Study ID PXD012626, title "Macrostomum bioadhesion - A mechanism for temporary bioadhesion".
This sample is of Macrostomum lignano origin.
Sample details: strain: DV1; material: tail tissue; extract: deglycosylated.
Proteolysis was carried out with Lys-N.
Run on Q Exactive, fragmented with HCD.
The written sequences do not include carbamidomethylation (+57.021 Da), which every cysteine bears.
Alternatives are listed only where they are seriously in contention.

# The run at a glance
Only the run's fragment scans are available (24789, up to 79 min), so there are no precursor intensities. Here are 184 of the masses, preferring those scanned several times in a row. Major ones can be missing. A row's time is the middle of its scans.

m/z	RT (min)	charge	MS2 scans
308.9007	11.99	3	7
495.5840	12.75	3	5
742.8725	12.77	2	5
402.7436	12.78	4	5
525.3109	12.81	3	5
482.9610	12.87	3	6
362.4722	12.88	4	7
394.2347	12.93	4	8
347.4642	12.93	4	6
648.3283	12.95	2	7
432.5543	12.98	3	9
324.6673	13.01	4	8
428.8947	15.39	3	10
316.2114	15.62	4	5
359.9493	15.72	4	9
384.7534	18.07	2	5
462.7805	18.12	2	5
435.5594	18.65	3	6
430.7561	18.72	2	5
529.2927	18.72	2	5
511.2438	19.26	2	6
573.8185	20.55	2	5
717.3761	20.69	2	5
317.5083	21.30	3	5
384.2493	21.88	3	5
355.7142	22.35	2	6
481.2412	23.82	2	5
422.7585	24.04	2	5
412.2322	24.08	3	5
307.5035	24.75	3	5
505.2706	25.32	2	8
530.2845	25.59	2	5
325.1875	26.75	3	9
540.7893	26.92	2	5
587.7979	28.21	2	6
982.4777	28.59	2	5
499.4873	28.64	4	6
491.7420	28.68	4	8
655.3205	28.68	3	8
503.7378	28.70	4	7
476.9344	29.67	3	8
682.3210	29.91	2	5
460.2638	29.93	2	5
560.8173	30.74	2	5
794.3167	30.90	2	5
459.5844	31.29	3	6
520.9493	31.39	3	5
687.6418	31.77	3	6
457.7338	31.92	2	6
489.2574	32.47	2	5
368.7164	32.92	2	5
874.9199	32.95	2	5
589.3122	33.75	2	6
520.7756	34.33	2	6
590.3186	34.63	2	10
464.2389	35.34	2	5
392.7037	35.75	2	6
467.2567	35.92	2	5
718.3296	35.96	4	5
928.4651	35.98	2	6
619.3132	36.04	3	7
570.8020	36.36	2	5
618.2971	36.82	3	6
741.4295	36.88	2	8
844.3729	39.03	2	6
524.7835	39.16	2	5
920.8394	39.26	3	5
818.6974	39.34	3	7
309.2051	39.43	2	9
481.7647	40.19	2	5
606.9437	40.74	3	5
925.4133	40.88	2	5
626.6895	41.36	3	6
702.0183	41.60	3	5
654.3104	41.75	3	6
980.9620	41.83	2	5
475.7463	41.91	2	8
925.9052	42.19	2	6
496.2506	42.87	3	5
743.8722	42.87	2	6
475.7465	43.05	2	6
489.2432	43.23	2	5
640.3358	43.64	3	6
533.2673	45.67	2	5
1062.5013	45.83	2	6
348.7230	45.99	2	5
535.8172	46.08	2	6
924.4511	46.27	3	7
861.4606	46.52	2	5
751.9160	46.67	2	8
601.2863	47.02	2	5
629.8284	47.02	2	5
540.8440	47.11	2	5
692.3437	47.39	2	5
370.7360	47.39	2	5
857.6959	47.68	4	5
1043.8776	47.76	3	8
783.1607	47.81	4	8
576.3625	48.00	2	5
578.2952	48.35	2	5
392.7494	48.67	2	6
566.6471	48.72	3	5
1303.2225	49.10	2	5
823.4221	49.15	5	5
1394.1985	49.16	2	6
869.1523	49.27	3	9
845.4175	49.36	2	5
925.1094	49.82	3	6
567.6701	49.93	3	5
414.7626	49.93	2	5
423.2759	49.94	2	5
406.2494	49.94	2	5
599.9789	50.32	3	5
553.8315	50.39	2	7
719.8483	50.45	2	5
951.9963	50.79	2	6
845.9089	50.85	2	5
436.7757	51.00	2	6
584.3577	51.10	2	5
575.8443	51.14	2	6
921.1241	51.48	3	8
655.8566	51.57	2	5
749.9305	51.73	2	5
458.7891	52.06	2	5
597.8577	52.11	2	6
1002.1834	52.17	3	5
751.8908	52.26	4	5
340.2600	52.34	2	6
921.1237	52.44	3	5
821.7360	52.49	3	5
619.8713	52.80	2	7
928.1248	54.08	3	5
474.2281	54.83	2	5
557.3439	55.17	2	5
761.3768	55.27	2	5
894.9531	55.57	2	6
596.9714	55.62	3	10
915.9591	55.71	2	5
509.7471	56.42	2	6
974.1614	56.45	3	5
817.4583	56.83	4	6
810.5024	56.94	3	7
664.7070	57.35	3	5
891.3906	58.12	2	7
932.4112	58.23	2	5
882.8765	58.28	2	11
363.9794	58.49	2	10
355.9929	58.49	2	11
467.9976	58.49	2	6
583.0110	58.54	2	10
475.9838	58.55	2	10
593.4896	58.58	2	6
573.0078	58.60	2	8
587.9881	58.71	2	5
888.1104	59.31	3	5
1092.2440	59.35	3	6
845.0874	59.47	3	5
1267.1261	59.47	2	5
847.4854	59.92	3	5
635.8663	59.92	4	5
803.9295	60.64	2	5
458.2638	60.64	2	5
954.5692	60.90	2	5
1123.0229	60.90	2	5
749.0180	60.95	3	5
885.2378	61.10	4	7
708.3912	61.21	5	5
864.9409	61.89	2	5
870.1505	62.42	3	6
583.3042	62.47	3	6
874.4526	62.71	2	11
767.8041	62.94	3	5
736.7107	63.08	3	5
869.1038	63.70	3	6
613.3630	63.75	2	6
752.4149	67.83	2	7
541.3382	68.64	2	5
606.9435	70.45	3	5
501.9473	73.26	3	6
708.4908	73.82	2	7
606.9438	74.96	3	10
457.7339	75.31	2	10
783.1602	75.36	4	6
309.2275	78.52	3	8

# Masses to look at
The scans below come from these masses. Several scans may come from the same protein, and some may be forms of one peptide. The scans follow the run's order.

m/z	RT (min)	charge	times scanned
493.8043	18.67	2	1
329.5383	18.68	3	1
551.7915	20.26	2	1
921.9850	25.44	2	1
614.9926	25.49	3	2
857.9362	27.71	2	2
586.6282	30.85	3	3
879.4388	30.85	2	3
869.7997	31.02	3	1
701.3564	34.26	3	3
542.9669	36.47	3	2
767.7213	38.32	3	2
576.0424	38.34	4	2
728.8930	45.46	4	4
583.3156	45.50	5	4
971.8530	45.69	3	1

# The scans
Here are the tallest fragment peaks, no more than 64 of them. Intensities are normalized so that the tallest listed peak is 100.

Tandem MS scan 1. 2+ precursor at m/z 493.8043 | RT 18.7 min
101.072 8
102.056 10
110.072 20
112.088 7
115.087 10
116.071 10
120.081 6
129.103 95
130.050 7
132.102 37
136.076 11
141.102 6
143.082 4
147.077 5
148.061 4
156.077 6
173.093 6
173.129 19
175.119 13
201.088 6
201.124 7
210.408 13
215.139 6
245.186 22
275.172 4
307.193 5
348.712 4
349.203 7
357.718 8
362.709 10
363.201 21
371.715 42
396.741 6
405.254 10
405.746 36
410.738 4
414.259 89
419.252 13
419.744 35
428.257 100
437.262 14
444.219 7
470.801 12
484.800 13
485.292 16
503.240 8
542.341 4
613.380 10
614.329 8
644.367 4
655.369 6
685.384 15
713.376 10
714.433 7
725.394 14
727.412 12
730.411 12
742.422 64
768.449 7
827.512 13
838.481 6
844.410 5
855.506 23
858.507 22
What each peak is: 102.056 immonium E; 112.088 immonium R-NH3; 132.102 y_1; 173.093 internal EA-CO; 201.088 internal EA; 245.186 y_2; 307.193 b_5²⁺; 362.709 b_6-H2O²⁺; 363.201 b_6-NH3²⁺; 371.715 b_6²⁺; 419.252 b_7-H2O²⁺; 419.744 b_7-NH3²⁺; 428.257 b_7²⁺; 484.800 prec-H2O²⁺; 485.292 prec-NH3²⁺; 542.341 b_4; 613.380 b_5; 725.394 b_6-NH3; 730.411 y_6; 742.422 b_6; 827.512 a_7; 838.481 b_7-NH3; 855.506 b_7; 858.507 y_7
Leading candidate: KKREAELL (confidence 0.99)

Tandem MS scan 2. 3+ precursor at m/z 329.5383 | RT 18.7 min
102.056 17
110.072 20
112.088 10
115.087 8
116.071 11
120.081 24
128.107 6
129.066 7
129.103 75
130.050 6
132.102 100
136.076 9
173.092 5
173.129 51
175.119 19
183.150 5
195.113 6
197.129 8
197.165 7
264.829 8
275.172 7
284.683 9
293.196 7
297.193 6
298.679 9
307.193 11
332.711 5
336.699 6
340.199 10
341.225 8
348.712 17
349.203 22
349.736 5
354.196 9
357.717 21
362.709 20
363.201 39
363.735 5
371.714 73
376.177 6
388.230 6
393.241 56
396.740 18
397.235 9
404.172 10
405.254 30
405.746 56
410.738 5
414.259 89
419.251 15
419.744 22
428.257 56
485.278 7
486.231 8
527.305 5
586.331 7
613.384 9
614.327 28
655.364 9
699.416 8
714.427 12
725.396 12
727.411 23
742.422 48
The same neutral mass as scan 1, at another charge and at about the same time. Recurring here: that scan's b_5, b_5²⁺, b_6, b_6²⁺, b_7²⁺ and y_1.
What each peak is: 102.056 immonium E; 112.088 immonium R-NH3; 129.103 b_2²⁺; 132.102 y_1; 298.679 b_5-NH3²⁺; 307.193 b_5²⁺; 362.709 b_6-H2O²⁺; 363.201 b_6-NH3²⁺; 371.714 b_6²⁺; 419.251 b_7-H2O²⁺; 419.744 b_7-NH3²⁺; 428.257 b_7²⁺; 486.231 internal REAE; 613.384 b_5; 714.427 a_6; 725.396 b_6-NH3; 742.422 b_6
Leading candidate: KKREAELL (confidence 0.99)

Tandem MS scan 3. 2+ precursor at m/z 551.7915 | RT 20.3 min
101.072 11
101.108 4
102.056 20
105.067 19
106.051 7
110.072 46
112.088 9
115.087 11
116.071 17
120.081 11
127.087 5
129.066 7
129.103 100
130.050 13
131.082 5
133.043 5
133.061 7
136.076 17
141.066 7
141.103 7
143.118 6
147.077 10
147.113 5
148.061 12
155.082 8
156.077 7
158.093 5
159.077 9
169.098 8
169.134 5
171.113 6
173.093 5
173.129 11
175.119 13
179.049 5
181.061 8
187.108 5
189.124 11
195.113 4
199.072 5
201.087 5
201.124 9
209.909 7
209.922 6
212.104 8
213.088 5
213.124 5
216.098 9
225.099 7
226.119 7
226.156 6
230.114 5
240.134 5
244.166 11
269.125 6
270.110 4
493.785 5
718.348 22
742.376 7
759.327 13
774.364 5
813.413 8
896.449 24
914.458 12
What each peak is: 101.072 immonium Q; 101.108 a_1; 102.056 immonium E; 171.113 y_2-H2O; 189.124 y_2; 742.376 b_7; 813.413 b_8; 896.449 b_9-H2O; 914.458 b_9
Leading candidate: KLEEQGGATVA (confidence 0.75)

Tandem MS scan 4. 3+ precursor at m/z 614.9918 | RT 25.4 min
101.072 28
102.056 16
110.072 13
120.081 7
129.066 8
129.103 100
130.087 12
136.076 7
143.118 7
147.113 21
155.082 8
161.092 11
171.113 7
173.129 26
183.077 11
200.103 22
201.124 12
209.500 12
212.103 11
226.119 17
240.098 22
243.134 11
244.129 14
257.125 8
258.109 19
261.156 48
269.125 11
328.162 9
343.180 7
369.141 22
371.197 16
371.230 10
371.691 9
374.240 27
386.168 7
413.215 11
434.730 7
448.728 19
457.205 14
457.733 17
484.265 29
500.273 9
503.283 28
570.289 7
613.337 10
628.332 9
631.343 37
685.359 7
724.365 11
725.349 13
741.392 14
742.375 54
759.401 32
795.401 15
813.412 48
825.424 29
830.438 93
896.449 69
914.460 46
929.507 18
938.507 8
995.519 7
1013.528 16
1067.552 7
What each peak is: 101.072 immonium Q; 102.056 immonium E; 129.066 internal GA; 129.103 y_1-H2O; 130.087 y_1-NH3; 143.118 internal VA-CO; 147.113 y_1; 171.113 internal VA; 173.129 internal TV-CO; 200.103 internal AQ; 201.124 internal TV; 240.098 internal EQ-H2O; 243.134 internal LE; 244.129 y_2-NH3; 257.125 internal QQ; 258.109 internal EQ; 261.156 y_2; 328.162 internal AQQ; 343.180 b_6²⁺; 371.197 y_6-H2O²⁺; 371.230 b_3; 371.691 b_7²⁺; 374.240 y_3; 386.168 internal QQE; 448.728 b_9-H2O²⁺; 457.205 internal AQQE; 457.733 b_9²⁺; 500.273 b_4; 503.283 y_4; 613.337 y_5-H2O; 628.332 b_5; 631.343 y_5; 685.359 b_6; 724.365 b_7-H2O; 725.349 b_7-NH3; 741.392 y_6-H2O; 742.375 b_7; 759.401 y_6; 795.401 b_8-H2O; 813.412 b_8; 830.438 y_7; 896.449 b_9-H2O; 914.460 b_9; 929.507 y_8; 995.519 b_10-H2O; 1013.528 b_10
Leading candidate: KLEEQGGATVAQQELNK (confidence 0.99)

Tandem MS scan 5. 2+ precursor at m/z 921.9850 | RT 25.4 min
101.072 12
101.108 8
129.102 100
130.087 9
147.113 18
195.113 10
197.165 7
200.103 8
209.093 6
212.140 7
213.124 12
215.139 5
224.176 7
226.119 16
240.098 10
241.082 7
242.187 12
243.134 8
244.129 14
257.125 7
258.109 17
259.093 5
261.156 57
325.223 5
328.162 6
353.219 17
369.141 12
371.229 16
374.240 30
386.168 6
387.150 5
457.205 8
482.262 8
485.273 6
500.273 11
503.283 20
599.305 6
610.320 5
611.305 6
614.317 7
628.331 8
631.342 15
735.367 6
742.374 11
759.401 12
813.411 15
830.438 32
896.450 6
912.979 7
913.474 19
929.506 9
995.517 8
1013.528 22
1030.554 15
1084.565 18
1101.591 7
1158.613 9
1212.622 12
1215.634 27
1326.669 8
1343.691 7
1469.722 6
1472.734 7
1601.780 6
The same neutral mass as scan 4, in a different charge state and at about the same time. Shared peaks include that scan's y_1, y_2, y_3, y_4, y_5, y_6, y_7 and y_8.
What each peak is: 101.072 immonium Q; 101.108 a_1; 129.102 y_1-H2O; 130.087 y_1-NH3; 147.113 y_1; 200.103 internal AQ; 215.139 internal LE-CO; 224.176 b_2-H2O; 240.098 internal EQ-H2O; 241.082 internal EE-H2O; 242.187 b_2; 243.134 internal LE; 244.129 y_2-NH3; 257.125 internal QQ; 258.109 internal EQ; 259.093 internal EE; 261.156 y_2; 328.162 internal AQQ; 353.219 b_3-H2O; 369.141 internal EEQ-H2O; 371.229 b_3; 374.240 y_3; 386.168 internal QQE; 387.150 internal EEQ; 457.205 internal AQQE; 482.262 b_4-H2O; 485.273 y_4-H2O; 500.273 b_4; 503.283 y_4; 610.320 b_5-H2O; 611.305 b_5-NH3; 614.317 y_5-NH3; 628.331 b_5; 631.342 y_5; 735.367 b_14²⁺; 742.374 b_7; 759.401 y_6; 813.411 b_8; 830.438 y_7; 896.450 b_9-H2O; 912.979 prec-H2O²⁺; 913.474 prec-NH3²⁺; 929.506 y_8; 995.517 b_10-H2O; 1013.528 b_10; 1030.554 y_9; 1084.565 b_11; 1101.591 y_10; 1158.613 y_11; 1212.622 b_12; 1215.634 y_12; 1326.669 y_13-NH3; 1343.691 y_13; 1469.722 b_14; 1472.734 y_14; 1601.780 y_15
Leading candidate: KLEEQGGATVAQQELNK (confidence 0.99)

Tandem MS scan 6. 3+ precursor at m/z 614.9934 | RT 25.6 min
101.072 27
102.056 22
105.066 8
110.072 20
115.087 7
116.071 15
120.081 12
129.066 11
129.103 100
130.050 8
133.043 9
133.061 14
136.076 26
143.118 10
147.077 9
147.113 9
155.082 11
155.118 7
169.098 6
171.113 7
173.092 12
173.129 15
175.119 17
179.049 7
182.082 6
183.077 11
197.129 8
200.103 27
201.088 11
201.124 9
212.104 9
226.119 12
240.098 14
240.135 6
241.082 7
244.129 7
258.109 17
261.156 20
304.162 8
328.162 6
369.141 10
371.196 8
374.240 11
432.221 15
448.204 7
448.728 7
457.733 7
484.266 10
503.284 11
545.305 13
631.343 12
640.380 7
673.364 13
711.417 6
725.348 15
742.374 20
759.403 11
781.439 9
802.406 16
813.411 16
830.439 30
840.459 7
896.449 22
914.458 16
Same neutral mass as scan 5, at another charge and at about the same time. Shared peaks include that scan's b_8, y_1, y_2, y_3, y_4, y_5, y_6 and y_7.
What each peak is: 101.072 immonium Q; 102.056 immonium E; 129.103 y_1-H2O; 147.113 y_1; 244.129 y_2-NH3; 261.156 y_2; 328.162 internal AQQ; 371.196 y_6-H2O²⁺; 374.240 y_3; 448.728 b_9-H2O²⁺; 457.733 b_9²⁺; 503.284 y_4; 631.343 y_5; 725.348 b_7-NH3; 742.374 b_7; 759.403 y_6; 813.411 b_8; 830.439 y_7; 896.449 b_9-H2O; 914.458 b_9
Leading candidate: KLEEQGGATVAQQELNK (confidence 0.99)

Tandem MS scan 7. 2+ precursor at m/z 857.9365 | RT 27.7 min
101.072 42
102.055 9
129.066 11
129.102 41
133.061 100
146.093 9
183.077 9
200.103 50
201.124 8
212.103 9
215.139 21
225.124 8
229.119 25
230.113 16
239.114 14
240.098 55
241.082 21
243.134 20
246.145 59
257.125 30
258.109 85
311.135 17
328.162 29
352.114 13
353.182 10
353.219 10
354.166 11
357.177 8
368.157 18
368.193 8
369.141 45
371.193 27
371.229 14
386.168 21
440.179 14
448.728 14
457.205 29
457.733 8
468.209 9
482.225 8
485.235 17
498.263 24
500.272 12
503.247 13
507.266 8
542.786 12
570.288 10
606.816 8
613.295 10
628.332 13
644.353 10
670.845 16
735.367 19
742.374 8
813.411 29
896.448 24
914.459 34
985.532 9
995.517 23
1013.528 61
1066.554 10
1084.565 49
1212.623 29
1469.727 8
Relative to scan 4, this peptide measures about 128.10 Da lighter. Recurring here: that scan's b_3, b_4, b_5, b_7, b_8, b_9, b_9²⁺ and b_10. Moved by the same mass: scan 4's y_2 to 133.061 (y_1 here), y_3 to 246.145 (y_2 here), y_5 to 503.247 (y_4 here).
What each peak is: 101.072 immonium Q; 102.055 immonium E; 129.066 internal GA; 133.061 y_1; 200.103 internal AQ; 201.124 internal TV; 212.103 internal GAT-H2O; 215.139 internal LE-CO; 225.124 internal LE-H2O; 229.119 y_2-NH3; 230.113 internal GAT; 240.098 internal EQ-H2O; 243.134 internal LE; 246.145 y_2; 257.125 internal QQ; 258.109 internal EQ; 328.162 internal AQQ; 353.182 internal QEL-H2O; 353.219 b_3-H2O; 357.177 y_3-H2O; 368.157 internal QQE-H2O; 371.193 internal QEL; 371.229 b_3; 386.168 internal QQE; 448.728 b_9-H2O²⁺; 457.205 internal AQQE; 457.733 b_9²⁺; 485.235 y_4-H2O; 498.263 b_10-H2O²⁺; 500.272 b_4; 503.247 y_4; 507.266 b_10²⁺; 542.786 b_11²⁺; 606.816 b_12²⁺; 613.295 y_5-H2O; 628.332 b_5; 670.845 b_13²⁺; 735.367 b_14²⁺; 742.374 b_7; 813.411 b_8; 896.448 b_9-H2O; 914.459 b_9; 985.532 a_10; 995.517 b_10-H2O; 1013.528 b_10; 1066.554 b_11-H2O; 1084.565 b_11; 1212.623 b_12; 1469.727 b_14
Leading candidate: KLEEQGGATVAQQELN (confidence 0.99)

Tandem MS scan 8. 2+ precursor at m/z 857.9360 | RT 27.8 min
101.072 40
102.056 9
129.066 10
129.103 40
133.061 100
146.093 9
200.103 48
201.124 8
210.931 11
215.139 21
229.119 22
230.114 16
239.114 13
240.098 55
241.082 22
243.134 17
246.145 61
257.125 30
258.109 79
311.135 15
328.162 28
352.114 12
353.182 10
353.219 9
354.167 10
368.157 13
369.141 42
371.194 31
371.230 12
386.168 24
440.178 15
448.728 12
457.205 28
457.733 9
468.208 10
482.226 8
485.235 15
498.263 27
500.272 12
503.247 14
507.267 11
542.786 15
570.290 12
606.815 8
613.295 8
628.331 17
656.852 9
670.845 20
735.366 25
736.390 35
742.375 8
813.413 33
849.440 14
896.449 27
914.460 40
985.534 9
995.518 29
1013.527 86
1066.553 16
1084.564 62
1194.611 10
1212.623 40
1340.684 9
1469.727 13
Same precursor as scan 7 and at about the same time. Recurring here: scan 7's b_12, b_12²⁺, b_13²⁺, b_14, b_14²⁺, y_1, y_2 and y_4.
What each peak is: 101.072 immonium Q; 102.056 immonium E; 129.066 internal GA; 133.061 y_1; 200.103 internal AQ; 201.124 internal TV; 215.139 internal LE-CO; 229.119 y_2-NH3; 230.114 internal GAT; 240.098 internal EQ-H2O; 243.134 internal LE; 246.145 y_2; 257.125 internal QQ; 258.109 internal EQ; 328.162 internal AQQ; 353.182 internal QEL-H2O; 353.219 b_3-H2O; 368.157 internal QQE-H2O; 371.194 internal QEL; 371.230 b_3; 386.168 internal QQE; 448.728 b_9-H2O²⁺; 457.205 internal AQQE; 457.733 b_9²⁺; 485.235 y_4-H2O; 498.263 b_10-H2O²⁺; 500.272 b_4; 503.247 y_4; 507.267 b_10²⁺; 542.786 b_11²⁺; 606.815 b_12²⁺; 613.295 y_5-H2O; 628.331 b_5; 670.845 b_13²⁺; 735.366 b_14²⁺; 742.375 b_7; 813.413 b_8; 896.449 b_9-H2O; 914.460 b_9; 985.534 a_10; 995.518 b_10-H2O; 1013.527 b_10; 1066.553 b_11-H2O; 1084.564 b_11; 1194.611 b_12-H2O; 1212.623 b_12; 1340.684 b_13; 1469.727 b_14
Leading candidate: KLEEQGGATVAQQELN (confidence 0.99)

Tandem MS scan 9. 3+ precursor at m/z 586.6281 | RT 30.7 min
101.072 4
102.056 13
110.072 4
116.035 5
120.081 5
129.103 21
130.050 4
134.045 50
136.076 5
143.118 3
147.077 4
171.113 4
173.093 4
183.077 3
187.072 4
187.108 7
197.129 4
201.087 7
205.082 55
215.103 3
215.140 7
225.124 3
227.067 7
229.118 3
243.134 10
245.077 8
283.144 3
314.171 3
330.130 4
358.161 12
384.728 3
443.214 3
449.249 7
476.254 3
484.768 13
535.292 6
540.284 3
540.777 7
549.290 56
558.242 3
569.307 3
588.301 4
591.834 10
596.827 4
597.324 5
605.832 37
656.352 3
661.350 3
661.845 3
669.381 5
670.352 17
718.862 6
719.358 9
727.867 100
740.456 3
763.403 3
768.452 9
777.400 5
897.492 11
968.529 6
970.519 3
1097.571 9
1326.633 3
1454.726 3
What each peak is: 101.072 immonium Q; 102.056 immonium E; 116.035 y_1-H2O; 120.081 b_2-H2O²⁺; 134.045 y_1; 143.118 internal VA-CO; 171.113 internal VA; 173.093 internal EA-CO; 183.077 internal EA-H2O; 187.072 y_2-H2O; 187.108 internal DV-CO; 201.087 internal EA; 205.082 y_2; 215.103 internal DV; 215.140 internal EL-CO; 225.124 internal EL-H2O; 227.067 internal ED-H2O; 229.118 internal VE; 243.134 internal EL; 245.077 internal ED; 314.171 internal AEL; 330.130 internal EAE; 358.161 internal LED; 384.728 b_6²⁺; 443.214 internal EAEL; 449.249 b_7²⁺; 476.254 b_8-NH3²⁺; 484.768 b_8²⁺; 540.284 b_9-H2O²⁺; 540.777 b_9-NH3²⁺; 549.290 b_9²⁺; 596.827 b_10-H2O²⁺; 597.324 b_10-NH3²⁺; 605.832 b_10²⁺; 661.350 b_11-H2O²⁺; 661.845 b_11-NH3²⁺; 669.381 b_5; 670.352 b_11²⁺; 718.862 b_12-H2O²⁺; 719.358 b_12-NH3²⁺; 727.867 b_12²⁺; 740.456 a_6; 768.452 b_6; 777.400 b_13²⁺; 897.492 b_7; 968.529 b_8; 1097.571 b_9; 1454.726 b_12
Leading candidate: KQRQQVEAELEDVAD (confidence 0.99)

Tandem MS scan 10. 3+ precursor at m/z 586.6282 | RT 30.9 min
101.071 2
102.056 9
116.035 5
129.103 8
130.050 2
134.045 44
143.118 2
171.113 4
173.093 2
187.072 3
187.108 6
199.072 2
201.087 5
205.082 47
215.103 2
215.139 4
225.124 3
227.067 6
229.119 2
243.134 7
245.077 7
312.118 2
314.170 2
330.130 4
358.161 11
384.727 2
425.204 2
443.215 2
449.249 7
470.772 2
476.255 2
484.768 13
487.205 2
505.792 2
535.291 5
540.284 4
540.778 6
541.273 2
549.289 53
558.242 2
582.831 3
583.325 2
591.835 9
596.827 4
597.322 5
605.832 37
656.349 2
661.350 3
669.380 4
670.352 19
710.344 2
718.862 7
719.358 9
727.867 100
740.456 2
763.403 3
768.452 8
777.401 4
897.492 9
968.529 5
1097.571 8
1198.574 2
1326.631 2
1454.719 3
The same precursor as scan 9 and at about the same time. Recurring here: scan 9's b_9²⁺, b_10²⁺, b_11²⁺, b_12, b_12²⁺, b_13²⁺, y_1 and y_2.
What each peak is: 101.071 immonium Q; 102.056 immonium E; 116.035 y_1-H2O; 134.045 y_1; 143.118 internal VA-CO; 171.113 internal VA; 173.093 internal EA-CO; 187.072 y_2-H2O; 187.108 internal DV-CO; 201.087 internal EA; 205.082 y_2; 215.103 internal DV; 215.139 internal EL-CO; 225.124 internal EL-H2O; 227.067 internal ED-H2O; 229.119 internal VE; 243.134 internal EL; 245.077 internal ED; 312.118 internal EAE-H2O; 314.170 internal AEL; 330.130 internal EAE; 358.161 internal LED; 384.727 b_6²⁺; 443.215 internal EAEL; 449.249 b_7²⁺; 476.255 b_8-NH3²⁺; 484.768 b_8²⁺; 487.205 internal ELED; 540.284 b_9-H2O²⁺; 540.778 b_9-NH3²⁺; 549.289 b_9²⁺; 596.827 b_10-H2O²⁺; 597.322 b_10-NH3²⁺; 605.832 b_10²⁺; 661.350 b_11-H2O²⁺; 669.380 b_5; 670.352 b_11²⁺; 718.862 b_12-H2O²⁺; 719.358 b_12-NH3²⁺; 727.867 b_12²⁺; 740.456 a_6; 768.452 b_6; 777.401 b_13²⁺; 897.492 b_7; 968.529 b_8; 1097.571 b_9; 1454.719 b_12
Leading candidate: KQRQQVEAELEDVAD (confidence 0.99)

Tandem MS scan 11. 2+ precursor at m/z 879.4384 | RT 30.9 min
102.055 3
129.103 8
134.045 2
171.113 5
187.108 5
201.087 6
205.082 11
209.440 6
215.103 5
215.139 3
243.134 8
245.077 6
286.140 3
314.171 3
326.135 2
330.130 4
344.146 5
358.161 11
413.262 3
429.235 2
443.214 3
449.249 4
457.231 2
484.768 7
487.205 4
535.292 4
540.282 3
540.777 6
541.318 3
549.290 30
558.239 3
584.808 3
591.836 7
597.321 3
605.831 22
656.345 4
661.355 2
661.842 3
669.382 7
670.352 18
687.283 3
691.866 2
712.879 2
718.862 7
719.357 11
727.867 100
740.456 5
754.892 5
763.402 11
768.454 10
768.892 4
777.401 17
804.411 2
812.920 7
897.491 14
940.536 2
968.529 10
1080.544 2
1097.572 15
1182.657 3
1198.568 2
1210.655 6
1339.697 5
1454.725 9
Same neutral mass as scan 9, at another charge and at about the same time. Recurring here: that scan's b_9²⁺, b_10²⁺, b_11²⁺, b_12, b_12²⁺, b_13²⁺, y_1 and y_2.
What each peak is: 102.055 immonium E; 134.045 y_1; 171.113 internal VA; 187.108 internal DV-CO; 201.087 internal EA; 205.082 y_2; 215.103 internal DV; 215.139 internal EL-CO; 243.134 internal EL; 245.077 internal ED; 286.140 y_3-H2O; 314.171 internal AEL; 326.135 internal EDV-H2O; 330.130 internal EAE; 344.146 internal EDV; 358.161 internal LED; 413.262 b_3; 443.214 internal EAEL; 449.249 b_7²⁺; 457.231 internal LEDV; 484.768 b_8²⁺; 487.205 internal ELED; 540.282 b_9-H2O²⁺; 540.777 b_9-NH3²⁺; 541.318 b_4; 549.290 b_9²⁺; 597.321 b_10-NH3²⁺; 605.831 b_10²⁺; 661.842 b_11-NH3²⁺; 669.382 b_5; 670.352 b_11²⁺; 718.862 b_12-H2O²⁺; 719.357 b_12-NH3²⁺; 727.867 b_12²⁺; 740.456 a_6; 768.454 b_6; 768.892 b_13-NH3²⁺; 777.401 b_13²⁺; 804.411 b_14-NH3²⁺; 812.920 b_14²⁺; 897.491 b_7; 940.536 a_8; 968.529 b_8; 1080.544 b_9-NH3; 1097.572 b_9; 1182.657 a_10; 1210.655 b_10; 1339.697 b_11; 1454.725 b_12
Leading candidate: KQRQQVEAELEDVAD (confidence 0.99)

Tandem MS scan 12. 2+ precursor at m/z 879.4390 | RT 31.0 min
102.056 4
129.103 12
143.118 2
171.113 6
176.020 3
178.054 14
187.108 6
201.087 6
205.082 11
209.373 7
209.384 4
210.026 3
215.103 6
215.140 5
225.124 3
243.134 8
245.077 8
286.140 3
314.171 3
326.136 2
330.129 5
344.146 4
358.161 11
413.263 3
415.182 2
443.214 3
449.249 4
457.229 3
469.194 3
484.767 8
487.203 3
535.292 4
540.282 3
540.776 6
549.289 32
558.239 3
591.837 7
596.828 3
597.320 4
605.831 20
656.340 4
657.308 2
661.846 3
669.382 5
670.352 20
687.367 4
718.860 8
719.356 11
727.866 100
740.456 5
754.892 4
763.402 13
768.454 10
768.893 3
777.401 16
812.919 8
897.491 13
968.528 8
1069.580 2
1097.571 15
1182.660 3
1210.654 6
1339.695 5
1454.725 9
Same neutral mass as scan 10, at another charge and at about the same time. The peaks in common include that scan's b_9, b_9²⁺, b_10²⁺, b_11²⁺, b_12, b_12²⁺, b_13²⁺ and y_2.
What each peak is: 102.056 immonium E; 143.118 internal VA-CO; 171.113 internal VA; 187.108 internal DV-CO; 201.087 internal EA; 205.082 y_2; 215.103 internal DV; 215.140 internal EL-CO; 225.124 internal EL-H2O; 243.134 internal EL; 245.077 internal ED; 286.140 y_3-H2O; 314.171 internal AEL; 326.136 internal EDV-H2O; 330.129 internal EAE; 344.146 internal EDV; 358.161 internal LED; 413.263 b_3; 415.182 internal EDVA; 443.214 internal EAEL; 449.249 b_7²⁺; 457.229 internal LEDV; 484.767 b_8²⁺; 487.203 internal ELED; 540.282 b_9-H2O²⁺; 540.776 b_9-NH3²⁺; 549.289 b_9²⁺; 596.828 b_10-H2O²⁺; 597.320 b_10-NH3²⁺; 605.831 b_10²⁺; 669.382 b_5; 670.352 b_11²⁺; 718.860 b_12-H2O²⁺; 719.356 b_12-NH3²⁺; 727.866 b_12²⁺; 740.456 a_6; 768.454 b_6; 768.893 b_13-NH3²⁺; 777.401 b_13²⁺; 812.919 b_14²⁺; 897.491 b_7; 968.528 b_8; 1069.580 a_9; 1097.571 b_9; 1182.660 a_10; 1210.654 b_10; 1339.695 b_11; 1454.725 b_12
Leading candidate: KQRQQVEAELEDVAD (confidence 0.99)

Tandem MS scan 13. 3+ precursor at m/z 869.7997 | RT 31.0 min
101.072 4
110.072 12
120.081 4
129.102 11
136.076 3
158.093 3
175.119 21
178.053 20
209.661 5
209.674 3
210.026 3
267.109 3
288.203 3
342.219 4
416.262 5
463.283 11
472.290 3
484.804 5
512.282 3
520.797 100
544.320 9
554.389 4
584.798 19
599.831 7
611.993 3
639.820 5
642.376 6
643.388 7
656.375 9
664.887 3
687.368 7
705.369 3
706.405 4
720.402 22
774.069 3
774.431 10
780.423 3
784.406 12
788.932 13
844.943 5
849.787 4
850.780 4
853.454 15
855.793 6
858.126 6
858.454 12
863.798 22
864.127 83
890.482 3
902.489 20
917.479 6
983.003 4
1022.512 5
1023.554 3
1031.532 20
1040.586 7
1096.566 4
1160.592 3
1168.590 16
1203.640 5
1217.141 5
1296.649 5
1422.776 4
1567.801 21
What each peak is: 101.072 immonium Q; 110.072 immonium H; 158.093 y_1-NH3; 175.119 y_1; 267.109 internal HE; 288.203 y_2; 342.219 b_5²⁺; 416.262 y_3; 463.283 b_7²⁺; 512.282 b_8-NH3²⁺; 520.797 b_8²⁺; 544.320 y_4; 554.389 b_4; 584.798 y_9²⁺; 599.831 b_10²⁺; 639.820 y_10-H2O²⁺; 643.388 y_5; 656.375 b_11²⁺; 705.369 y_11²⁺; 720.402 b_12²⁺; 774.431 y_6; 780.423 b_13-NH3²⁺; 784.406 y_13²⁺; 788.932 b_13²⁺; 844.943 b_14-NH3²⁺; 853.454 b_14²⁺; 863.798 prec-H2O³⁺; 864.127 prec-NH3³⁺; 902.489 y_7; 917.479 b_15²⁺; 983.003 b_16²⁺; 1023.554 b_8-NH3; 1031.532 y_8; 1040.586 b_8; 1096.566 b_18²⁺; 1160.592 b_19²⁺; 1168.590 y_9; 1217.141 b_20²⁺; 1296.649 y_10; 1422.776 b_12-NH3; 1567.801 y_13
Leading candidate: KLRREIEDSALQHEQMVQQLR (confidence 0.99)

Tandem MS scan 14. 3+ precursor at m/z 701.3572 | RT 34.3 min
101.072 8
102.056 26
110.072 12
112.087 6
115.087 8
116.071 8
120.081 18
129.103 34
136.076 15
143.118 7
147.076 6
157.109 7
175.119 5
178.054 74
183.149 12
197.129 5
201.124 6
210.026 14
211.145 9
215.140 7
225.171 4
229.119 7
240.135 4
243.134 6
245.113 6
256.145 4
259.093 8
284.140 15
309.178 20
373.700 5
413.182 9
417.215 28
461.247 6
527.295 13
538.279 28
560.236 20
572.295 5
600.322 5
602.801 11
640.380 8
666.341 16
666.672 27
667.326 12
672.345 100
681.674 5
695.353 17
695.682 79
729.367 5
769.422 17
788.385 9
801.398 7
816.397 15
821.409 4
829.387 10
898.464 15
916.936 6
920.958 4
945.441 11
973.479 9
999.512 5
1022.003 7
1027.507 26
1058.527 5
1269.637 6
What each peak is: 101.072 immonium Q; 102.056 immonium E; 112.087 immonium R-NH3; 309.178 y_5²⁺; 373.700 y_6²⁺; 417.215 y_7²⁺; 461.247 y_4; 527.295 b_4; 538.279 y_9²⁺; 600.322 y_5-NH3; 602.801 y_10²⁺; 640.380 b_5; 667.326 y_11²⁺; 695.353 prec-H2O³⁺; 695.682 prec-NH3³⁺; 729.367 y_6-NH3; 769.422 b_6; 788.385 y_13²⁺; 816.397 y_7-NH3; 821.409 b_13²⁺; 898.464 b_7; 916.936 y_15²⁺; 920.958 b_15²⁺; 945.441 y_8-NH3; 973.479 y_16²⁺; 999.512 a_8; 1027.507 b_8; 1058.527 y_9-NH3; 1269.637 b_10
Leading candidate: RIQELEEELESERQARS (confidence 0.99)

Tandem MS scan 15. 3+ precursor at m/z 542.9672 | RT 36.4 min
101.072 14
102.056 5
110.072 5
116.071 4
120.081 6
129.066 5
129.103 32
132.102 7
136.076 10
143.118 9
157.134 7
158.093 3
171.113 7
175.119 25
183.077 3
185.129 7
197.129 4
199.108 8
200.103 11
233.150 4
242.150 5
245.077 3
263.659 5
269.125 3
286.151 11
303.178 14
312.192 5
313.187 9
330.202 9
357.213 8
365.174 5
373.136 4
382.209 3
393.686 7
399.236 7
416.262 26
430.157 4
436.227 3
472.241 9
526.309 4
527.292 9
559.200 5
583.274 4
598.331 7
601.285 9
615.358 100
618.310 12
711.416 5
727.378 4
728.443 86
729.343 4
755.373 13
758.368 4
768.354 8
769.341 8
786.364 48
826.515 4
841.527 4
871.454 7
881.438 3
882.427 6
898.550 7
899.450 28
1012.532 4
What each peak is: 101.072 immonium Q; 102.056 immonium E; 143.118 internal GI-CO; 157.134 internal IA-CO; 158.093 y_1-NH3; 171.113 internal GI; 175.119 y_1; 185.129 internal IA; 200.103 internal AQ; 242.150 internal QL; 245.077 internal ED; 286.151 y_2-NH3; 303.178 y_2; 313.187 internal IAQ; 357.213 b_3; 365.174 b_6²⁺; 373.136 internal DEQ; 393.686 b_7²⁺; 399.236 y_3-NH3; 416.262 y_3; 430.157 internal DEQG; 472.241 b_4; 526.309 y_4-H2O; 527.292 y_4-NH3; 583.274 b_5-H2O; 598.331 y_5-NH3; 601.285 b_5; 615.358 y_5; 711.416 y_6-NH3; 728.443 y_6; 729.343 b_6; 758.368 a_7; 768.354 b_7-H2O; 769.341 b_7-NH3; 786.364 b_7; 841.527 y_7; 871.454 a_8; 881.438 b_8-H2O; 882.427 b_8-NH3; 898.550 y_8; 899.450 b_8; 1012.532 b_9
Leading candidate: KVEDEQGIIAQLQR (confidence 0.99)

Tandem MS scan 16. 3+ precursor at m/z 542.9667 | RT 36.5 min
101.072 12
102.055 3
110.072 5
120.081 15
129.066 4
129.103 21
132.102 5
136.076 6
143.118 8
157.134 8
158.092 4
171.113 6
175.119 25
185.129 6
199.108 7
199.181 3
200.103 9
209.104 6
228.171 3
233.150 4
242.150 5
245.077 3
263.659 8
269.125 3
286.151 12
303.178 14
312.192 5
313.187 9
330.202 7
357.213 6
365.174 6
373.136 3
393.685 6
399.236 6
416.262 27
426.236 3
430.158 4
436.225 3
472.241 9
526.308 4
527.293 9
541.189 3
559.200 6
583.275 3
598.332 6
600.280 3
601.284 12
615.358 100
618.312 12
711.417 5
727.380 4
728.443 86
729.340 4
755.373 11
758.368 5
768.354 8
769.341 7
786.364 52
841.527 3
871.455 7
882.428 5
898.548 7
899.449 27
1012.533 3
Same precursor as scan 15 and at about the same time. The peaks in common include scan 15's b_9, y_1, y_2, y_3, y_5, y_6, y_7 and y_8.
What each peak is: 101.072 immonium Q; 102.055 immonium E; 143.118 internal GI-CO; 157.134 internal IA-CO; 158.092 y_1-NH3; 171.113 internal GI; 175.119 y_1; 185.129 internal IA; 200.103 internal AQ; 228.171 b_2; 242.150 internal QL; 245.077 internal ED; 286.151 y_2-NH3; 303.178 y_2; 313.187 internal IAQ; 357.213 b_3; 365.174 b_6²⁺; 373.136 internal DEQ; 393.685 b_7²⁺; 399.236 y_3-NH3; 416.262 y_3; 430.158 internal DEQG; 472.241 b_4; 526.308 y_4-H2O; 527.293 y_4-NH3; 583.275 b_5-H2O; 598.332 y_5-NH3; 601.284 b_5; 615.358 y_5; 711.417 y_6-NH3; 728.443 y_6; 729.340 b_6; 758.368 a_7; 768.354 b_7-H2O; 769.341 b_7-NH3; 786.364 b_7; 841.527 y_7; 871.455 a_8; 882.428 b_8-NH3; 898.548 y_8; 899.449 b_8; 1012.533 b_9
Leading candidate: KVEDEQGIIAQLQR (confidence 0.99)

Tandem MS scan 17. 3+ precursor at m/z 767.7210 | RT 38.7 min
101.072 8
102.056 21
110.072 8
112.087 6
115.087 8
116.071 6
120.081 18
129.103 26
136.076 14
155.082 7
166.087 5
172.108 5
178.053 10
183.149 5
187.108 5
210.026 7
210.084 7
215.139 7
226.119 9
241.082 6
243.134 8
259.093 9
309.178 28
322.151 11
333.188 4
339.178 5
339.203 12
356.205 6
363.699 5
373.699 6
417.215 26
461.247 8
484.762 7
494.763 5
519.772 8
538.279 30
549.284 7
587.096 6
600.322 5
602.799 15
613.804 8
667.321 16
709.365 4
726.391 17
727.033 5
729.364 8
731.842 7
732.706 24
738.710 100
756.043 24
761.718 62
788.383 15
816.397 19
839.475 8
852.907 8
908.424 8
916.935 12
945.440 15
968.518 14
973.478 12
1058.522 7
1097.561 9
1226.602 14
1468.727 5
Compared with scan 14, the neutral mass is about 199.09 Da heavier. Recurring here: scan 14's y_6²⁺, y_7²⁺, y_9²⁺, y_10²⁺, y_11²⁺, y_13²⁺, y_15²⁺ and y_16²⁺. Shifted by that mass: that scan's b_4 to 726.391 (b_6 here), b_5 to 839.475 (b_7 here), b_6 to 968.518 (b_8 here), b_7 to 1097.561 (b_9 here), b_8 to 1226.602 (b_10 here).
What each peak is: 101.072 a_1; 102.056 immonium E; 112.087 immonium R-NH3; 172.108 a_2; 215.139 internal EL-CO; 241.082 internal EE-H2O; 243.134 internal EL; 259.093 internal EE; 309.178 y_5²⁺; 333.188 y_3; 339.178 b_3-NH3; 356.205 b_3; 363.699 b_6²⁺; 373.699 y_6²⁺; 417.215 y_7²⁺; 461.247 y_4; 484.762 b_8²⁺; 538.279 y_9²⁺; 549.284 b_9²⁺; 600.322 y_5-NH3; 602.799 y_10²⁺; 613.804 b_10²⁺; 667.321 y_11²⁺; 709.365 b_6-NH3; 726.391 b_6; 729.364 y_6-NH3; 731.842 y_12²⁺; 761.718 prec-H2O³⁺; 788.383 y_13²⁺; 816.397 y_7-NH3; 839.475 b_7; 852.907 y_14²⁺; 908.424 y_15-NH3²⁺; 916.935 y_15²⁺; 945.440 y_8-NH3; 968.518 b_8; 973.478 y_16²⁺; 1058.522 y_9-NH3; 1097.561 b_9; 1226.602 b_10; 1468.727 b_12
Leading candidate: QARIQELEEELESERQARS (confidence 0.99)

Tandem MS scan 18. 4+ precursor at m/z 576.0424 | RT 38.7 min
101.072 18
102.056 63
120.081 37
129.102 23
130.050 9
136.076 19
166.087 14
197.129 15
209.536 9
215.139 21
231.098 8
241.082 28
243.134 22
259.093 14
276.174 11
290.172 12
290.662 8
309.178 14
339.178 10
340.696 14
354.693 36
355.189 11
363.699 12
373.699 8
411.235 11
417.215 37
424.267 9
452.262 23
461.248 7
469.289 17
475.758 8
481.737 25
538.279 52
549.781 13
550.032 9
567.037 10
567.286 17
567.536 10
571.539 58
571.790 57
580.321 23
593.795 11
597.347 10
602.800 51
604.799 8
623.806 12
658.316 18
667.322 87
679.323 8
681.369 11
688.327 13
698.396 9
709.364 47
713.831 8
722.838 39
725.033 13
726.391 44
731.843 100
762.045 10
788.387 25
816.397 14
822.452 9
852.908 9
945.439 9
The same neutral mass as scan 17, at another charge and at about the same time. Shared peaks include scan 17's y_6²⁺, y_7²⁺, y_9²⁺, y_10²⁺, y_11²⁺, y_12²⁺, y_13²⁺ and y_14²⁺.
What each peak is: 101.072 a_1; 102.056 immonium E; 215.139 internal EL-CO; 231.098 internal EE-CO; 241.082 internal EE-H2O; 243.134 internal EL; 259.093 internal EE; 290.172 b_5-H2O²⁺; 290.662 b_5-NH3²⁺; 309.178 y_5²⁺; 339.178 b_3-NH3; 354.693 b_6-H2O²⁺; 355.189 b_6-NH3²⁺; 363.699 b_6²⁺; 373.699 y_6²⁺; 411.235 b_7-H2O²⁺; 417.215 y_7²⁺; 452.262 b_4-NH3; 461.248 y_4; 469.289 b_4; 475.758 b_8-H2O²⁺; 481.737 y_8²⁺; 538.279 y_9²⁺; 571.539 prec-H2O⁴⁺; 571.790 prec-NH3⁴⁺; 580.321 b_5-NH3; 593.795 y_10-H2O²⁺; 597.347 b_5; 602.800 y_10²⁺; 604.799 b_10-H2O²⁺; 658.316 y_11-H2O²⁺; 667.322 y_11²⁺; 698.396 a_6; 709.364 b_6-NH3; 722.838 y_12-H2O²⁺; 725.033 y_18³⁺; 726.391 b_6; 731.843 y_12²⁺; 788.387 y_13²⁺; 816.397 y_7-NH3; 822.452 b_7-NH3; 852.908 y_14²⁺; 945.439 y_8-NH3
Leading candidate: QARIQELEEELESERQARS (confidence 0.99)

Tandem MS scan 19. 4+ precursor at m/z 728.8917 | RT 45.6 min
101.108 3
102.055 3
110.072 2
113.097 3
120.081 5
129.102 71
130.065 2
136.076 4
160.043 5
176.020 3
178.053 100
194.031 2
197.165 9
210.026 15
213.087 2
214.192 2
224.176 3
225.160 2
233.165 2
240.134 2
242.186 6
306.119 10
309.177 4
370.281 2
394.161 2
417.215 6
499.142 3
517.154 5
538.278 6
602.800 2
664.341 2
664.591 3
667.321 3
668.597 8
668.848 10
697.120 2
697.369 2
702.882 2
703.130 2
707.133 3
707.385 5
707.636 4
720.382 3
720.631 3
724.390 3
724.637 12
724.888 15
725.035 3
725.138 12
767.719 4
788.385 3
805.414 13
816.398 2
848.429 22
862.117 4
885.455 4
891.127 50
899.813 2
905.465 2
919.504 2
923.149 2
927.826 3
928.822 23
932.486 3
Relative to scan 17, the neutral mass is about 611.40 Da heavier. Shared peaks include that scan's y_5²⁺, y_7²⁺, y_9²⁺, y_10²⁺, y_11²⁺ and y_13²⁺. Shifted by that mass, divided by the ion's charge: scan 17's b_10²⁺ to 919.504 (b_15²⁺ here).
What each peak is: 101.108 a_1; 102.055 immonium E; 214.192 a_2; 224.176 b_2-H2O; 225.160 b_2-NH3; 242.186 b_2; 309.177 y_5²⁺; 370.281 b_3; 417.215 y_7²⁺; 538.278 y_9²⁺; 602.800 y_10²⁺; 667.321 y_11²⁺; 668.597 y_22⁴⁺; 668.848 y_22⁴⁺ isotope; 724.390 prec-H2O⁴⁺; 724.637 prec-NH3⁴⁺; 724.888 prec-NH3⁴⁺ isotope; 725.035 y_18³⁺; 725.138 prec-NH3⁴⁺ 2nd isotope; 767.719 y_19³⁺; 788.385 y_13²⁺; 805.414 y_20³⁺; 816.398 y_7-NH3; 848.429 y_21³⁺; 891.127 y_22³⁺; 919.504 b_15²⁺; 928.822 y_23³⁺
Leading candidate: KIKELQARIQELEEELESERQARS (confidence 0.99)

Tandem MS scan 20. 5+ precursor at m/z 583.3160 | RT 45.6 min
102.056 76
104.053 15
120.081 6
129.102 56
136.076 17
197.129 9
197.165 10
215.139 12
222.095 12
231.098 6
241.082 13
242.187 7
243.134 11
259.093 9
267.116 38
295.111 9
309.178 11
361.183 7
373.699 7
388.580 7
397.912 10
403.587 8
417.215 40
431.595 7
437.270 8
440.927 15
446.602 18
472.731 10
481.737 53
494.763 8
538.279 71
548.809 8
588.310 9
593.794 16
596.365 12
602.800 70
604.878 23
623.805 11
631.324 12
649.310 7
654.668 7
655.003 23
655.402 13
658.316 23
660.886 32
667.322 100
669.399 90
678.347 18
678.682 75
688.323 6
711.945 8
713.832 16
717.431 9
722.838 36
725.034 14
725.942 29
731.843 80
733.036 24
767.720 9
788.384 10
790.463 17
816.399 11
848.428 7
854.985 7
The same neutral mass as scan 19, in a different charge state and at about the same time. Recurring here: that scan's y_7²⁺, y_9²⁺, y_10²⁺, y_11²⁺, y_13²⁺, y_18³⁺, y_19³⁺ and y_21³⁺.
What each peak is: 102.056 immonium E; 215.139 internal EL-CO; 231.098 internal EE-CO; 241.082 internal EE-H2O; 242.187 b_2; 243.134 internal EL; 259.093 internal EE; 309.178 y_5²⁺; 373.699 y_6²⁺; 403.587 b_10³⁺; 417.215 y_7²⁺; 446.602 b_11³⁺; 472.731 y_8-H2O²⁺; 481.737 y_8²⁺; 538.279 y_9²⁺; 593.794 y_10-H2O²⁺; 596.365 b_10-NH3²⁺; 602.800 y_10²⁺; 604.878 b_10²⁺; 658.316 y_11-H2O²⁺; 660.886 b_11-NH3²⁺; 667.322 y_11²⁺; 669.399 b_11²⁺; 717.431 b_12-NH3²⁺; 722.838 y_12-H2O²⁺; 725.034 y_18³⁺; 725.942 b_12²⁺; 731.843 y_12²⁺; 767.720 y_19³⁺; 788.384 y_13²⁺; 790.463 b_13²⁺; 816.399 y_7-NH3; 848.428 y_21³⁺; 854.985 b_14²⁺
Leading candidate: KIKELQARIQELEEELESERQARS (confidence 0.99)

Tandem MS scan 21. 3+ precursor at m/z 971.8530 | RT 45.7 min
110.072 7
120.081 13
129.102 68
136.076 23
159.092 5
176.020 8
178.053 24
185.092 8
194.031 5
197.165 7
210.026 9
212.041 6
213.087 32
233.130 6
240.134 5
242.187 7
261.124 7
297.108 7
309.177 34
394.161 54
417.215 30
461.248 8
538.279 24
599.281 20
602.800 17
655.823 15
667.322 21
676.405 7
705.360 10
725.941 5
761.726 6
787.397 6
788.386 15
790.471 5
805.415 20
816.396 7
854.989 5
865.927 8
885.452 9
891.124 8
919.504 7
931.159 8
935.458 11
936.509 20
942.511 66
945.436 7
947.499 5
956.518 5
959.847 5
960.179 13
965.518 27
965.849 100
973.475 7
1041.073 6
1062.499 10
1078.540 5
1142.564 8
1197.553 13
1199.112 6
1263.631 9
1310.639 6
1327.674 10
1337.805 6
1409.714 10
What each peak is: 242.187 b_2; 309.177 y_5²⁺; 417.215 y_7²⁺; 461.248 y_4; 538.279 y_9²⁺; 602.800 y_10²⁺; 667.322 y_11²⁺; 725.941 b_12²⁺; 788.386 y_13²⁺; 816.396 y_7-NH3; 854.989 b_14²⁺; 891.124 y_22³⁺; 919.504 b_15²⁺; 945.436 y_8-NH3; 965.518 prec-H2O³⁺; 965.849 prec-NH3³⁺; 973.475 y_16²⁺; 1078.540 y_18-NH3²⁺; 1142.564 y_19-NH3²⁺; 1199.112 y_20-NH3²⁺; 1263.631 y_21-NH3²⁺; 1327.674 y_22-NH3²⁺
Leading candidate: KIKELQARIQELEEELESERQARS picked at isotope +1 (confidence 0.90)

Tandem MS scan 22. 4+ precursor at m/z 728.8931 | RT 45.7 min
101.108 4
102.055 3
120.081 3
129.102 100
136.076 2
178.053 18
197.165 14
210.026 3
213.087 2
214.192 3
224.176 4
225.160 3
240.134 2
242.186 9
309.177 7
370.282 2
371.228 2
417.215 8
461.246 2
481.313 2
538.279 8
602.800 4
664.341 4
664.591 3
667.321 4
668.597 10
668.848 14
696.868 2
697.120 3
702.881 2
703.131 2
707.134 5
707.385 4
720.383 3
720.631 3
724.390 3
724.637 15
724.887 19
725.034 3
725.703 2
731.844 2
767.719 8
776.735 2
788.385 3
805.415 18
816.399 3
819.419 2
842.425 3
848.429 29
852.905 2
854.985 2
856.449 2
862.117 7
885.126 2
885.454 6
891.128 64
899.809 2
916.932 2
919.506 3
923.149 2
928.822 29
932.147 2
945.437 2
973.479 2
Same neutral mass as scan 20, at another charge and at about the same time. Recurring here: scan 20's y_9²⁺, y_10²⁺, y_11²⁺, y_12²⁺, y_13²⁺, y_18³⁺, y_19³⁺ and y_21³⁺.
What each peak is: 101.108 a_1; 102.055 immonium E; 214.192 a_2; 224.176 b_2-H2O; 225.160 b_2-NH3; 242.186 b_2; 309.177 y_5²⁺; 370.282 b_3; 371.228 internal IKE; 417.215 y_7²⁺; 461.246 y_4; 481.313 b_4-H2O; 538.279 y_9²⁺; 602.800 y_10²⁺; 667.321 y_11²⁺; 668.597 y_22⁴⁺; 668.848 y_22⁴⁺ isotope; 696.868 y_23⁴⁺; 697.120 y_23⁴⁺ isotope; 724.390 prec-H2O⁴⁺; 724.637 prec-NH3⁴⁺; 724.887 prec-NH3⁴⁺ isotope; 725.034 y_18³⁺; 731.844 y_12²⁺; 767.719 y_19³⁺; 788.385 y_13²⁺; 805.415 y_20³⁺; 816.399 y_7-NH3; 848.429 y_21³⁺; 852.905 y_14²⁺; 854.985 b_14²⁺; 891.128 y_22³⁺; 916.932 y_15²⁺; 919.506 b_15²⁺; 928.822 y_23³⁺; 945.437 y_8-NH3; 973.479 y_16²⁺
Leading candidate: KIKELQARIQELEEELESERQARS (confidence 0.99)

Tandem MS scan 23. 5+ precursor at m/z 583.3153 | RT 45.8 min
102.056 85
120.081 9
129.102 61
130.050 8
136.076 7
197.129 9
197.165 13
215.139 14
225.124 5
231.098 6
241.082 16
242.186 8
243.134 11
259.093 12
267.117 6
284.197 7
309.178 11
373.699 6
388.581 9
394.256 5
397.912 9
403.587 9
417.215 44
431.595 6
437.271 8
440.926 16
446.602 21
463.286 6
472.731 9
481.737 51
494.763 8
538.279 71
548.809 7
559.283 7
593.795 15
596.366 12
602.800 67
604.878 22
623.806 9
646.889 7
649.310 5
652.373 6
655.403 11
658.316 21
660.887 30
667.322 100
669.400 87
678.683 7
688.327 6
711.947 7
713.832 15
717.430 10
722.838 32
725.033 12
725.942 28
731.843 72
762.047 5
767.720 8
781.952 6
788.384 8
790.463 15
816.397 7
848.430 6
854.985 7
The same neutral mass as scan 19, in a different charge state and at about the same time. The peaks in common include scan 19's y_7²⁺, y_9²⁺, y_10²⁺, y_11²⁺, y_13²⁺, y_18³⁺, y_19³⁺ and y_21³⁺.
What each peak is: 102.056 immonium E; 215.139 internal EL-CO; 225.124 internal EL-H2O; 231.098 internal EE-CO; 241.082 internal EE-H2O; 242.186 b_2; 243.134 internal EL; 259.093 internal EE; 309.178 y_5²⁺; 373.699 y_6²⁺; 403.587 b_10³⁺; 417.215 y_7²⁺; 446.602 b_11³⁺; 472.731 y_8-H2O²⁺; 481.737 y_8²⁺; 538.279 y_9²⁺; 593.795 y_10-H2O²⁺; 596.366 b_10-NH3²⁺; 602.800 y_10²⁺; 604.878 b_10²⁺; 658.316 y_11-H2O²⁺; 660.887 b_11-NH3²⁺; 667.322 y_11²⁺; 669.400 b_11²⁺; 717.430 b_12-NH3²⁺; 722.838 y_12-H2O²⁺; 725.033 y_18³⁺; 725.942 b_12²⁺; 731.843 y_12²⁺; 767.720 y_19³⁺; 781.952 b_13-NH3²⁺; 788.384 y_13²⁺; 790.463 b_13²⁺; 816.397 y_7-NH3; 848.430 y_21³⁺; 854.985 b_14²⁺
Leading candidate: KIKELQARIQELEEELESERQARS (confidence 0.99)

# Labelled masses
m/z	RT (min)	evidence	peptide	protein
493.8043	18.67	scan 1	KKREAELL	Paramyosin (A0A1I8JI03)
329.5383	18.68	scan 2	KKREAELL	Paramyosin (A0A1I8JI03)
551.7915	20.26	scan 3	KLEEQGGATVA (uncertain)	Paramyosin (A0A1I8JI03), if the peptide is right
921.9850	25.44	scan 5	KLEEQGGATVAQQELNK	Paramyosin (A0A1I8JI03)
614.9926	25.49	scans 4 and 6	KLEEQGGATVAQQELNK	Paramyosin (A0A1I8JI03)
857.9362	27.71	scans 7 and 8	KLEEQGGATVAQQELN	Paramyosin (A0A1I8JI03)
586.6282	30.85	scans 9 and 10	KQRQQVEAELEDVAD	Paramyosin (A0A1I8JI03)
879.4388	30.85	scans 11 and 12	KQRQQVEAELEDVAD	Paramyosin (A0A1I8JI03)
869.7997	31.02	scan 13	KLRREIEDSALQHEQMVQQLR	Paramyosin (A0A1I8JI03)
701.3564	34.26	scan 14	RIQELEEELESERQARS	Paramyosin (A0A1I8JI03)
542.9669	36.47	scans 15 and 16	KVEDEQGIIAQLQR	Paramyosin (A0A1I8JI03)
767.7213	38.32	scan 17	QARIQELEEELESERQARS	Paramyosin (A0A1I8JI03)
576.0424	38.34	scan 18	QARIQELEEELESERQARS	Paramyosin (A0A1I8JI03)
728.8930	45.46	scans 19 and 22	KIKELQARIQELEEELESERQARS	Paramyosin (A0A1I8JI03)
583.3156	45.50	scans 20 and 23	KIKELQARIQELEEELESERQARS	Paramyosin (A0A1I8JI03)
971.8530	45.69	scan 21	KIKELQARIQELEEELESERQARS picked at isotope +1	Paramyosin (A0A1I8JI03)

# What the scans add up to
- Scans 1, 2, 4, 5, 6, 7, 8, 9, 10, 11, 12, 13, 14, 15, 16, 17, 18, 19, 20, 21, 22 and 23: 9 peptides of Paramyosin (A0A1I8JI03). These scans cover residues 1119-1156 and 1160-1219 of its 1988 residues. Scan 3 may belong here too.